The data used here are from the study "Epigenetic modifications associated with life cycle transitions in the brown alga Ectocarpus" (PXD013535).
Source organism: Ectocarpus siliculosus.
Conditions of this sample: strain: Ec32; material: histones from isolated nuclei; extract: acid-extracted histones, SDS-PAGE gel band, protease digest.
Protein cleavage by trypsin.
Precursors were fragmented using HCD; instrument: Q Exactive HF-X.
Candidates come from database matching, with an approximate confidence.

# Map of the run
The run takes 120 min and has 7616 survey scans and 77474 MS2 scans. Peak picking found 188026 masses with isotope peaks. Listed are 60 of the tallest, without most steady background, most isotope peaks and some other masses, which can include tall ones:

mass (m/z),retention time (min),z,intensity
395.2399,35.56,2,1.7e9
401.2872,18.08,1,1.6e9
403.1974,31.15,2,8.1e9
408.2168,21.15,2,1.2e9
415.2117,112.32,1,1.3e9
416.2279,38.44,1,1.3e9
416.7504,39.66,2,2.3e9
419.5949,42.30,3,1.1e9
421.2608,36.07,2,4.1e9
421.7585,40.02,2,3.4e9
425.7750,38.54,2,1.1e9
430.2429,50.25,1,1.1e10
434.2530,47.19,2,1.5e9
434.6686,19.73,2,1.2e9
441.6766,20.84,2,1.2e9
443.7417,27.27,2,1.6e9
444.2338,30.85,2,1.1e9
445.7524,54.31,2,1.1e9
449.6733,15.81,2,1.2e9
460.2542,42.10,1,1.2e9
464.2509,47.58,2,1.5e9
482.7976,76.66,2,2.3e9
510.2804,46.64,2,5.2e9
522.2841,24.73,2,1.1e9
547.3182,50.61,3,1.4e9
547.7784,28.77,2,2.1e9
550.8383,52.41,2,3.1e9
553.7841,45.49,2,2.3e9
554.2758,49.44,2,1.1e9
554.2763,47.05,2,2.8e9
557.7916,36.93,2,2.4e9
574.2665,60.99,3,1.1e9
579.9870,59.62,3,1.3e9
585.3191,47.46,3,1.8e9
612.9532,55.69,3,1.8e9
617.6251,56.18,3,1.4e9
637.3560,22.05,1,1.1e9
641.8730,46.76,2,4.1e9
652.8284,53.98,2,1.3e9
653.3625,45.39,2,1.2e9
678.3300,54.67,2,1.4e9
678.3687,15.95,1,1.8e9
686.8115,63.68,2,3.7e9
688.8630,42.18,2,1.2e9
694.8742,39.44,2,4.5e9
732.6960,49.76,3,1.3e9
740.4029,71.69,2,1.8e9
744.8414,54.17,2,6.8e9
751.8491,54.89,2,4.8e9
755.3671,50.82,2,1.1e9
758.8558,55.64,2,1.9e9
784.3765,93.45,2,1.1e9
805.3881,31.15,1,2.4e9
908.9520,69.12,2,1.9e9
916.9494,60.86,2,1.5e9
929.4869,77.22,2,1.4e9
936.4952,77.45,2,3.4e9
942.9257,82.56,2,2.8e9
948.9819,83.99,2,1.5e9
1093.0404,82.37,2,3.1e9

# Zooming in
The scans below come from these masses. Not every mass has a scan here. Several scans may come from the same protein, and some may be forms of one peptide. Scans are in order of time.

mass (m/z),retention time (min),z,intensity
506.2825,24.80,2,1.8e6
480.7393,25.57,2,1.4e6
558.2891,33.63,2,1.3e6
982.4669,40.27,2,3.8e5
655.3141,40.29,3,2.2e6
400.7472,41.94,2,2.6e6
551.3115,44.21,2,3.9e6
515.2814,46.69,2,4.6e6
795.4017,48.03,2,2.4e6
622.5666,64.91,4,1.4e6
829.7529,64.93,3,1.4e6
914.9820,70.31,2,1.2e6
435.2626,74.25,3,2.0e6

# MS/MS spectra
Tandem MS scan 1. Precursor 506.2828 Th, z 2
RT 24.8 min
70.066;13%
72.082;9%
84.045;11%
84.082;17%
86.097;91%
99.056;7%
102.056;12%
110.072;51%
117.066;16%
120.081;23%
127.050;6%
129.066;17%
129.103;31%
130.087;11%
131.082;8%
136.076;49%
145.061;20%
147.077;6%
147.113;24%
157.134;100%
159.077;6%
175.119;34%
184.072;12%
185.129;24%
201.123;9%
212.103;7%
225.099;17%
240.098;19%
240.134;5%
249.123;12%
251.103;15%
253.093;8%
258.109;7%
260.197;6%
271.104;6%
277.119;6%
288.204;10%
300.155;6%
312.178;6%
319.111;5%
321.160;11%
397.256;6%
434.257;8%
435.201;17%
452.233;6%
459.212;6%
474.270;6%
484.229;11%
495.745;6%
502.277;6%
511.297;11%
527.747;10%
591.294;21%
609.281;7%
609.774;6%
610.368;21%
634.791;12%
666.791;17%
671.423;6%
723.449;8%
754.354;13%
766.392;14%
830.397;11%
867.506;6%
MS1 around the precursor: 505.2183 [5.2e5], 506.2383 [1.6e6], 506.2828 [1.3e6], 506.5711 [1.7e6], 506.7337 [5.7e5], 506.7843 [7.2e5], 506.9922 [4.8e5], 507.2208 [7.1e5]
Proposed peptide: GSGSLVNHIK, 99%
Protein: Delta-1-pyrroline-5-carboxylate synthase (P5CS, D7G5M6)
What each peak is: {"y1+ +K": 147.11, "y2+ +I": 260.20, "y3+ +H": 397.26, "y4+ +N": 511.30, "y5+ +V": 610.37, "y6+ +L": 723.45, "y8+ +GS": 867.51, "y8++": 434.26, "b2+ +GS": 145.06, "y1-H2O+": 129.10, "y1-NH3+": 130.09, "b2-H2O+": 127.05, "b3-H2O+": 184.07, "b4-H2O+": 271.10, "a2+": 117.07, "immonium V": 72.08, "immonium K-NH3": 84.08, "immonium L/I": 86.10, "immonium H": 110.07}

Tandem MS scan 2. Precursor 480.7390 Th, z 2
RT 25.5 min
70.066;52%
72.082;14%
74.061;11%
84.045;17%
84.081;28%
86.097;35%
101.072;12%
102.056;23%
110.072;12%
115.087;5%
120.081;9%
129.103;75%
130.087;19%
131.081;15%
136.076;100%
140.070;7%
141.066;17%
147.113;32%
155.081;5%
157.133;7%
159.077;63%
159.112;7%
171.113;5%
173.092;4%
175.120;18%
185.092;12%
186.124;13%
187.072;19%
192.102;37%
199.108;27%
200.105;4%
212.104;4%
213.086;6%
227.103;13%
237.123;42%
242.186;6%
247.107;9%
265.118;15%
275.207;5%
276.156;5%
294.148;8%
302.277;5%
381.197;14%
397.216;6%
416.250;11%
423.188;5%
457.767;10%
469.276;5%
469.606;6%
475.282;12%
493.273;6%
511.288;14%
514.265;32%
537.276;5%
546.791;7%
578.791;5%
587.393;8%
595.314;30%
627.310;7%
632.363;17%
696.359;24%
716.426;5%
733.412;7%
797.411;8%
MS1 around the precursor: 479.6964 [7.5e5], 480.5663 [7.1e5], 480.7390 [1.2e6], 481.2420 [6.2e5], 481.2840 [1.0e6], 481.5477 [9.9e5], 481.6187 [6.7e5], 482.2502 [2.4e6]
Proposed peptide: YTTSTM[Oxidation]LK, 99%
Protein: Delta-1-pyrroline-5-carboxylate synthase (P5CS, D7G5M6)
What each peak is: {"y1+ +K": 147.11, "y5+": 595.31, "y6+ +T": 696.36, "y7+ +T": 797.41, "b2+ +YT": 265.12, "y1-H2O+": 129.10, "y1-NH3+": 130.09, "y2-H2O+": 242.19, "y6-CH4SO+": 632.36, "y7-CH4SO+": 733.41, "b2-H2O+": 247.11, "a2+": 237.12, "immonium T": 74.06, "immonium K-NH3": 84.08, "immonium L/I": 86.10, "immonium Y": 136.08}

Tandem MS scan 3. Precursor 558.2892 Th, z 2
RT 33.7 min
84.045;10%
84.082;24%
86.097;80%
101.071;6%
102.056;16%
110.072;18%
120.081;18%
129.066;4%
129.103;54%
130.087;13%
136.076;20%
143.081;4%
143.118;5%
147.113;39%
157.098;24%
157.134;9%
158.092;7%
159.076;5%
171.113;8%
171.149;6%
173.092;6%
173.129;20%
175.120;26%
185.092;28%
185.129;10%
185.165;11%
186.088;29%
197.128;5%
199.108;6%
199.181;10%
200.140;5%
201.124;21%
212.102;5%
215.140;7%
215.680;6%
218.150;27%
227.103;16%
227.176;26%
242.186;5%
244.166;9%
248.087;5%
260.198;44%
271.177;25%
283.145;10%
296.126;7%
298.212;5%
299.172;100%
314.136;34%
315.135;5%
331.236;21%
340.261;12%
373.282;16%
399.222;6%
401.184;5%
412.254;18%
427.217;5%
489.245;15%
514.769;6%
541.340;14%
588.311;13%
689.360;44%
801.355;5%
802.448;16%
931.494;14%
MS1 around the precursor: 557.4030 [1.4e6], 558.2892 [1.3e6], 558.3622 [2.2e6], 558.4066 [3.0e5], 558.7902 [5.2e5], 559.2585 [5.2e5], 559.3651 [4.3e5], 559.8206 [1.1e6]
Proposed peptide: SPEITVANER, 99%
Protein: Delta-1-pyrroline-5-carboxylate synthase (P5CS, D7G5M6)
What each peak is: {"y1+ +R": 175.12, "y4+ +ANE": 489.25, "y5+ +V": 588.31, "y6+ +T": 689.36, "y7+ +I": 802.45, "y8+ +E": 931.49, "y9++ +P": 514.77, "b2+ +SP": 185.09, "b3+ +E": 314.14, "b4+ +I": 427.22, "y1-NH3+": 158.09, "y3-NH3+": 401.18, "b3-H2O+": 296.13, "a2+": 157.10, "immonium E-H2O": 84.05, "immonium L/I": 86.10, "immonium E": 102.06}

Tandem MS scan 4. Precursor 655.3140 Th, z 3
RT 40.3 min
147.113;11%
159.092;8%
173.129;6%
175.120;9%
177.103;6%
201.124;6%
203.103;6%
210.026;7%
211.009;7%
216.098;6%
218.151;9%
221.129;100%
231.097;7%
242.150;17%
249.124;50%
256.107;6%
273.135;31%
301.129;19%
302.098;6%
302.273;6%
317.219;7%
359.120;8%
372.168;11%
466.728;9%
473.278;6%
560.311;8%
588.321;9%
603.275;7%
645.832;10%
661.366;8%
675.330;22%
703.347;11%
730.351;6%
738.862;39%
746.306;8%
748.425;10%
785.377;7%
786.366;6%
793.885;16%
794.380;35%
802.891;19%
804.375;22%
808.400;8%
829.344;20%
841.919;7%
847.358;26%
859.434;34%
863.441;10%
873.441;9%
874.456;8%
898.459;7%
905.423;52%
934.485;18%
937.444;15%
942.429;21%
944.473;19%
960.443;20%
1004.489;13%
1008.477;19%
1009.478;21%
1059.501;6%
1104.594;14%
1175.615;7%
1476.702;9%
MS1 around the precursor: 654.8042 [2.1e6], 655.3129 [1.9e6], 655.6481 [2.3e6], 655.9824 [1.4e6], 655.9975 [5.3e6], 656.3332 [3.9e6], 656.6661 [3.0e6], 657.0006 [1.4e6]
Proposed peptide: FGSSHTETIVTEDQDVAK, 99%
Protein: Delta-1-pyrroline-5-carboxylate synthase (P5CS, D7G5M6)
What each peak is: {"y1+ +K": 147.11, "y2+ +A": 218.15, "y3+ +V": 317.22, "y5+ +QD": 560.31, "y6+ +D": 675.33, "y7+ +E": 804.38, "y8+ +T": 905.42, "y9+ +V": 1004.49, "b7+": 746.31, "b8+ +T": 847.36, "b9+ +I": 960.44, "b10+ +V": 1059.50, "y2-NH3+": 201.12, "y7-H2O+": 786.37, "b8-H2O+": 829.34, "b9-H2O+": 942.43, "a2+": 177.10, "internal DQD": 359.12}
Probable second peptide in the scan: NWAEM[Oxidation]STGQLR (2+), giving y1+ 175.12, b2+ 301.13, b3+ 372.17, y6+ 661.37, y7+ 808.40, y8+ 937.44, y9+ 1008.48

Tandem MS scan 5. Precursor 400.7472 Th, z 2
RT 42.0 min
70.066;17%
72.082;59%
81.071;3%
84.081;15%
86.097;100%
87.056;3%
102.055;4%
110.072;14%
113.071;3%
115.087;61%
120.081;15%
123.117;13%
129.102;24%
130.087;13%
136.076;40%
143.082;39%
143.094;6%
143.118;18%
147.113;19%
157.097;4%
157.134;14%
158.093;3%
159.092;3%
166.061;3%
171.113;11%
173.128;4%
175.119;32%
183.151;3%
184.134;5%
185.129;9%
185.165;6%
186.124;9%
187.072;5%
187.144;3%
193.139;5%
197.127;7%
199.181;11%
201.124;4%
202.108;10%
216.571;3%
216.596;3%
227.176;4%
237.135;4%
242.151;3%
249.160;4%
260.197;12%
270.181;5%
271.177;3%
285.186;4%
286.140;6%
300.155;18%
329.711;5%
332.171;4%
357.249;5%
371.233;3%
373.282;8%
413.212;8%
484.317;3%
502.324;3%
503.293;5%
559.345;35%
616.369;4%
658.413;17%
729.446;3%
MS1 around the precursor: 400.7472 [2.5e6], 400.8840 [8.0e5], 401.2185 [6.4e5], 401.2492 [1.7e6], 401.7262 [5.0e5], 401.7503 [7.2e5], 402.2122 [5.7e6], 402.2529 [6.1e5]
Proposed peptide: AAVGELLK, 99%
Protein: Delta-1-pyrroline-5-carboxylate synthase (P5CS, D7G5M6)
What each peak is: {"y1+ +K": 147.11, "y2+ +L": 260.20, "y3+ +L": 373.28, "y4+ +E": 502.32, "y5+ +G": 559.35, "y6+ +V": 658.41, "y6++": 329.71, "y7+ +A": 729.45, "b2+ +AA": 143.08, "b3+ +V": 242.15, "y1-H2O+": 129.10, "y1-NH3+": 130.09, "y4-H2O+": 484.32, "a2+": 115.09, "internal AV-CO": 143.12, "internal VG": 157.10, "internal AV": 171.11, "internal GE": 187.07, "internal LL-CO": 199.18, "internal LL": 227.18, "internal VGE": 286.14, "internal GEL": 300.16, "immonium V": 72.08, "immonium K-NH3": 84.08, "immonium L/I": 86.10, "immonium E": 102.06}

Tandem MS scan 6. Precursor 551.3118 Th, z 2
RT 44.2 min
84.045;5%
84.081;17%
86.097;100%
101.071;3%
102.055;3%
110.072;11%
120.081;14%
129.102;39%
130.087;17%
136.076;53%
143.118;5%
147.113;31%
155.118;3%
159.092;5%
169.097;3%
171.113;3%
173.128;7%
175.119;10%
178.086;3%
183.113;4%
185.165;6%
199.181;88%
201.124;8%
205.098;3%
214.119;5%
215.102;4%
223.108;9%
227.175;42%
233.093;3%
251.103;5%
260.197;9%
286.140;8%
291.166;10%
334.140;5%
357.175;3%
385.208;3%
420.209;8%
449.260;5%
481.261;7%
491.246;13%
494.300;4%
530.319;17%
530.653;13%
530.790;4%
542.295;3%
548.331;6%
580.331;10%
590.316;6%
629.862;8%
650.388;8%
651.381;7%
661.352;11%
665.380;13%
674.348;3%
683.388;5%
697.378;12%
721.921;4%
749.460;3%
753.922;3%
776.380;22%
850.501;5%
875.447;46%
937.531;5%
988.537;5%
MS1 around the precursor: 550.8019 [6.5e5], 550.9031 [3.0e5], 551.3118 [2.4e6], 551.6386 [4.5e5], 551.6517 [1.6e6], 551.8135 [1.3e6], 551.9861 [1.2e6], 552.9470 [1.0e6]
Proposed peptide: IIVDAVAEGSK, 99%
Protein: Delta-1-pyrroline-5-carboxylate synthase (P5CS, D7G5M6)
What each peak is: {"y1+ +K": 147.11, "y3+ +GS": 291.17, "y4+ +E": 420.21, "y5+ +A": 491.25, "y6+ +V": 590.32, "y7+ +A": 661.35, "y8+ +D": 776.38, "y9+ +V": 875.45, "y10+ +I": 988.54, "b2+ +II": 227.18, "y1-H2O+": 129.10, "y1-NH3+": 130.09, "b5-H2O+": 494.30, "a2+": 199.18, "internal AV-CO": 143.12, "internal AV": 171.11, "internal VD": 215.10, "internal VDA": 286.14, "internal DAVA": 357.18, "internal VDAV": 385.21, "immonium E-H2O": 84.05, "immonium K-NH3": 84.08, "immonium L/I": 86.10, "immonium E": 102.06}

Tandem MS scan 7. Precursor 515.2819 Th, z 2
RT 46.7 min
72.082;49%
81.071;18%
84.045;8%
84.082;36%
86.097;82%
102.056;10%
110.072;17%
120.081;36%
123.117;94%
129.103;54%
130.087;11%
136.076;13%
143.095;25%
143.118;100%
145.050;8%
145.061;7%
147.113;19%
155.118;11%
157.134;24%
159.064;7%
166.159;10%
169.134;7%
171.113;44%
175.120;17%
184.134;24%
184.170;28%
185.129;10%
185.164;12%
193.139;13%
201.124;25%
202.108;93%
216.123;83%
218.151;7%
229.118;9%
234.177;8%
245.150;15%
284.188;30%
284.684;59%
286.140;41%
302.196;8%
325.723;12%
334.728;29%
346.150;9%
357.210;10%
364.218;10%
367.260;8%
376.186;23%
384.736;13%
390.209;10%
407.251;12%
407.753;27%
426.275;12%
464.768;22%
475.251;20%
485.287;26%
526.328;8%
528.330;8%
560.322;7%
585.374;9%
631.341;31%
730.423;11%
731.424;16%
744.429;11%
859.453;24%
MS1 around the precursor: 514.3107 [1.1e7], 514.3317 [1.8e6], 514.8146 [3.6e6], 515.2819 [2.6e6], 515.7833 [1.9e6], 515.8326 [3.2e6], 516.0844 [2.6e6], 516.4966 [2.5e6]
Proposed peptide: AVDLGVVGGDK, 99%
Protein: Delta-1-pyrroline-5-carboxylate synthase (P5CS, D7G5M6)
What each peak is: {"y1+ +K": 147.11, "y4+ +GGD": 376.19, "y5+ +V": 475.25, "y7+ +GV": 631.34, "y8+ +L": 744.43, "y9+ +D": 859.45, "b2+ +AV": 171.11, "b3+ +D": 286.14, "y1-H2O+": 129.10, "y1-NH3+": 130.09, "a2+": 143.12, "immonium V": 72.08, "immonium K-NH3": 84.08, "immonium L/I": 86.10}

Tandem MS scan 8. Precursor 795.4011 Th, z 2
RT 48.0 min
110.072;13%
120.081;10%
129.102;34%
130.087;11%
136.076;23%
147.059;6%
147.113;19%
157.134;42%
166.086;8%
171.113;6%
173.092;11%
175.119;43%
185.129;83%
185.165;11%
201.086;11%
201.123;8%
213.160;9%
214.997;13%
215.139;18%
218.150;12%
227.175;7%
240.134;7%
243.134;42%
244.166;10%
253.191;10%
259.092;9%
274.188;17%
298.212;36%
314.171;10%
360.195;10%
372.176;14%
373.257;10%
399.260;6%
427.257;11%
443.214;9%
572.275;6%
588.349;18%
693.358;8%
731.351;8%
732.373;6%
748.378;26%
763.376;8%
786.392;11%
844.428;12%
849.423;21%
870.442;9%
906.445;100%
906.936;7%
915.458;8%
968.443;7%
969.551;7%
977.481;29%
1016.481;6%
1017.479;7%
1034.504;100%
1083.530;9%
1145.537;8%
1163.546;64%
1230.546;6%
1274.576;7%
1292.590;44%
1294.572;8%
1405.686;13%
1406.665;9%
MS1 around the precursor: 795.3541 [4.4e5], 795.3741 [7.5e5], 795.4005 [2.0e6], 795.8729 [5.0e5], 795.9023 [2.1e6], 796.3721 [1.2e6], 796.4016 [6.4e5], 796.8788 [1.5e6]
Proposed peptide: ALLEEGAGTC[Carbamidomethyl]SQVVR, 99%
Protein: Delta-1-pyrroline-5-carboxylate synthase (P5CS, D7G5M6)
What each peak is: {"y1+ +R": 175.12, "y2+ +V": 274.19, "y3+ +V": 373.26, "y5+ +SQ": 588.35, "y6+ +C[Carbamidomethyl]": 748.38, "y7+ +T": 849.42, "y8+ +G": 906.45, "y9+ +A": 977.48, "y10+ +G": 1034.50, "y11+ +E": 1163.55, "y12+ +E": 1292.59, "y13+ +L": 1405.69, "b2+ +AL": 185.13, "b3+ +L": 298.21, "b4+ +E": 427.26, "y6-NH3+": 731.35, "y10-NH3+": 1017.48, "y11-H2O+": 1145.54, "y12-H2O+": 1274.58, "a2+": 157.13, "a4+": 399.26, "parent-H2O++": 786.39, "internal LE-CO": 215.14, "internal LL": 227.18, "internal LE": 243.13, "internal EE": 259.09, "internal LEE": 372.18}

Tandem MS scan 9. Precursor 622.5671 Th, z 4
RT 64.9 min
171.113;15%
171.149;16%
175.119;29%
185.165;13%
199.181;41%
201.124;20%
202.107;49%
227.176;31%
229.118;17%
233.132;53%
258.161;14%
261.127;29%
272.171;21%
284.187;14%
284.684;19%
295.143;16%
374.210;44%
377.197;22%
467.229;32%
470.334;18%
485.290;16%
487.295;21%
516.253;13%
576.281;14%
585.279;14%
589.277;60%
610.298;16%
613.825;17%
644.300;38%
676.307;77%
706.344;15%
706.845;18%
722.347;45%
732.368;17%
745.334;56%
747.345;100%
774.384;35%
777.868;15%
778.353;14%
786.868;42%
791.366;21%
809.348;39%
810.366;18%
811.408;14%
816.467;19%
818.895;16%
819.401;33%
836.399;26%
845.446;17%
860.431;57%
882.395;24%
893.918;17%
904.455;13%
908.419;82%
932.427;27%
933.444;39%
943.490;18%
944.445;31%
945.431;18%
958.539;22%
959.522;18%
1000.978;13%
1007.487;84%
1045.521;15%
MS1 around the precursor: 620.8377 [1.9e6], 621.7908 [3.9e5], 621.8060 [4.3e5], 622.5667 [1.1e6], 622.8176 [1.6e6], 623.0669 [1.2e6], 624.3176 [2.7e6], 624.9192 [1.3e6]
Proposed peptide: M[Oxidation]LILLTDVEGVYNKHPDEEGAK, 99%
Protein: Delta-1-pyrroline-5-carboxylate synthase (P5CS, D7G5M6)
What each peak is: {"y7+": 745.33, "y8+ +H": 882.40, "y11++ +YNK": 644.30, "y13++ +GV": 722.35, "y14++ +E": 786.87, "y15++ +V": 836.40, "y16++ +D": 893.92, "y17++ +T": 944.45, "y18++ +L": 1000.98, "b2+ +M[Oxidation]L": 261.13, "b3+ +I": 374.21, "b4+ +L": 487.30, "y2-NH3+": 201.12, "y14-H2O++": 777.87, "y14-NH3++": 778.35, "a2+": 233.13}
Probable second peptide in the scan: KGVM[Oxidation]DFDVVIASPDAMR (3+), giving y1+ 175.12, y3+ 377.20, y5+ 589.28, y6+ 676.31, y7+ 747.35, b7+ 809.35, y8+ 860.43, b8+ 908.42, b9+ 1007.49

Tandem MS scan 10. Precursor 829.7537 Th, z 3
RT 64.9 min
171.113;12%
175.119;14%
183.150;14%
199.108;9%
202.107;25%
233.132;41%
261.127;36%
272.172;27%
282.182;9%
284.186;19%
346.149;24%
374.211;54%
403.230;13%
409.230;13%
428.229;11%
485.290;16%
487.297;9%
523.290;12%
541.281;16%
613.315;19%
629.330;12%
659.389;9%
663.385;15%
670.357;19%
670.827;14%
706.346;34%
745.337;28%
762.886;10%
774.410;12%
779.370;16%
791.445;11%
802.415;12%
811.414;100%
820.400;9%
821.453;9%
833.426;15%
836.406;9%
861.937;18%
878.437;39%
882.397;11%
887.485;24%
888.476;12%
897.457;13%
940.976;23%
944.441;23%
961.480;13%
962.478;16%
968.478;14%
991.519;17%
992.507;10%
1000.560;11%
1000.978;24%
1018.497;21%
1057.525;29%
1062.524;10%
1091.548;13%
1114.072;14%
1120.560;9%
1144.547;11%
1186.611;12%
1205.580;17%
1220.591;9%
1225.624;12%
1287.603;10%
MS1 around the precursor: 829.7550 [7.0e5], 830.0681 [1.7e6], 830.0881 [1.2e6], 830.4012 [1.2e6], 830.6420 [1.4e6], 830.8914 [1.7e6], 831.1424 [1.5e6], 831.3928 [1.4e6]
Same neutral mass as scan 9, in a different charge state and at about the same time. Recurring here: scan 9's b2+, b3+, b4+, y7+, y8+, y15++, y17++ and y18++.
Proposed peptide: M[Oxidation]LILLTDVEGVYNKHPDEEGAK, 90%
Protein: Delta-1-pyrroline-5-carboxylate synthase (P5CS, D7G5M6)
What each peak is: {"y7+": 745.34, "y8+ +H": 882.40, "y11+ +YNK": 1287.60, "y15++": 836.41, "y17++ +TD": 944.44, "y18++ +L": 1000.98, "y19++ +L": 1057.53, "y20++ +I": 1114.07, "b2+ +M[Oxidation]L": 261.13, "b3+ +I": 374.21, "b4+ +L": 487.30, "a2+": 233.13}

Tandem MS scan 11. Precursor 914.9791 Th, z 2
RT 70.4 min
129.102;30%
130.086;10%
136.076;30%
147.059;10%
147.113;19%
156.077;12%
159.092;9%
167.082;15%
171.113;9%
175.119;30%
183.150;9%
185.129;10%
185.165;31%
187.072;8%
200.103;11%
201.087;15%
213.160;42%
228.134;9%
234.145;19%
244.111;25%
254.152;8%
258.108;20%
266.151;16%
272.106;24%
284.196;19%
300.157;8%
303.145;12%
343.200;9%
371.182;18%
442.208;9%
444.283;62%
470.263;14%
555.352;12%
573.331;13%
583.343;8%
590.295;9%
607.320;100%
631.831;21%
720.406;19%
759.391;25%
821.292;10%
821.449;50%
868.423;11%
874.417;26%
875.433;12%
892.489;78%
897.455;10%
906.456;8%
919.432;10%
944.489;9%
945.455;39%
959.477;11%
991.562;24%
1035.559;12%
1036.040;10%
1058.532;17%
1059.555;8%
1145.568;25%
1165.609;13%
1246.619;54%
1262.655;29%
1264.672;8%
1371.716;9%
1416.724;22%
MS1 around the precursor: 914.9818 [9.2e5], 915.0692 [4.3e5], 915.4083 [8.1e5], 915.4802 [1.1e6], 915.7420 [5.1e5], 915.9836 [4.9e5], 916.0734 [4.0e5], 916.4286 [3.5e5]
Proposed peptide: VLAEGITSLADGEEPLSK, 99%
Protein: Delta-1-pyrroline-5-carboxylate synthase (P5CS, D7G5M6)
What each peak is: {"y1+ +K": 147.11, "y2+ +S": 234.15, "y4+ +PL": 444.28, "y7+ +GEE": 759.39, "y8+ +D": 874.42, "y9+ +A": 945.46, "y10+ +L": 1058.53, "y11+ +S": 1145.57, "y12+ +T": 1246.62, "y14+ +GI": 1416.72, "b2+ +VL": 213.16, "b3+ +A": 284.20, "b5+ +EG": 470.26, "b6+ +I": 583.34, "y1-H2O+": 129.10, "y1-NH3+": 130.09, "a2+": 185.17, "a6+": 555.35, "internal AEG": 258.11, "internal EGI": 300.16}

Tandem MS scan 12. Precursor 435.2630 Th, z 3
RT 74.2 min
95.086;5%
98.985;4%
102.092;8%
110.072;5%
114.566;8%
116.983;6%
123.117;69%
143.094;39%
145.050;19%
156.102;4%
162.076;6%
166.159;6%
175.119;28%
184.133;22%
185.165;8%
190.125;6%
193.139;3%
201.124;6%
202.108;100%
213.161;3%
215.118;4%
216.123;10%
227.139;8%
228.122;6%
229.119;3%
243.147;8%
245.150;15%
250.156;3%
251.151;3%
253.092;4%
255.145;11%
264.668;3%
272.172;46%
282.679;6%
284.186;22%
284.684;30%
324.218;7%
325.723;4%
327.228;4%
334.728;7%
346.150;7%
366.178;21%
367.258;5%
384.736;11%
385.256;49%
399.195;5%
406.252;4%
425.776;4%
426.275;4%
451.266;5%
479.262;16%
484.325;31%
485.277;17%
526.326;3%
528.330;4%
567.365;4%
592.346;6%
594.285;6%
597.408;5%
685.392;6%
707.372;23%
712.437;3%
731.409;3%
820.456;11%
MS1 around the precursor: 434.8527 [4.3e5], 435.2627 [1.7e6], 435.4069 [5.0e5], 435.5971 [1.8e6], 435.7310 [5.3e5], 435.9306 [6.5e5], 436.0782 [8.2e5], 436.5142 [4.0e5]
Proposed peptide: LDHLIDLVIPR, 99%
Protein: Delta-1-pyrroline-5-carboxylate synthase (P5CS, D7G5M6)
What each peak is: {"y1+ +R": 175.12, "y2+ +P": 272.17, "y3+ +I": 385.26, "y4+ +V": 484.33, "y5+ +L": 597.41, "y6+ +D": 712.44, "b2+ +LD": 229.12, "b3+ +H": 366.18, "b4+ +L": 479.26, "b5+ +I": 592.35, "b6+ +D": 707.37, "b7+ +L": 820.46, "y2-NH3+": 255.15, "b8-H2O++": 451.27, "a2+": 201.12, "immonium H": 110.07}

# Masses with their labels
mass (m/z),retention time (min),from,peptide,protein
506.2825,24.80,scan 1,GSGSLVNHIK,P5CS
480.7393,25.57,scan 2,YTTSTM[Oxidation]LK,P5CS
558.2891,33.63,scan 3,SPEITVANER,P5CS
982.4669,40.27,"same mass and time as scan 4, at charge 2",FGSSHTETIVTEDQDVAK,P5CS
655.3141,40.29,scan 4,FGSSHTETIVTEDQDVAK,P5CS
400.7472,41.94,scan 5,AAVGELLK,P5CS
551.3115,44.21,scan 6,IIVDAVAEGSK,P5CS
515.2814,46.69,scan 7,AVDLGVVGGDK,P5CS
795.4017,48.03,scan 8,ALLEEGAGTC[Carbamidomethyl]SQVVR,P5CS
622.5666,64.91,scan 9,M[Oxidation]LILLTDVEGVYNKHPDEEGAK,P5CS
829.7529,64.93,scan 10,M[Oxidation]LILLTDVEGVYNKHPDEEGAK,P5CS
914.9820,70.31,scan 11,VLAEGITSLADGEEPLSK,P5CS
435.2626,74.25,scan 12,LDHLIDLVIPR,P5CS

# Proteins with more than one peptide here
- Scans 1, 2, 3, 4, 5, 6, 7, 8, 9, 10, 11 and 12: 11 peptides of Delta-1-pyrroline-5-carboxylate synthase (P5CS, D7G5M6). These scans cover residues 68-75, 118-139, 263-272, 299-316, 382-392, 407-435, 453-467, 482-492 and 524-541 of its 625 residues.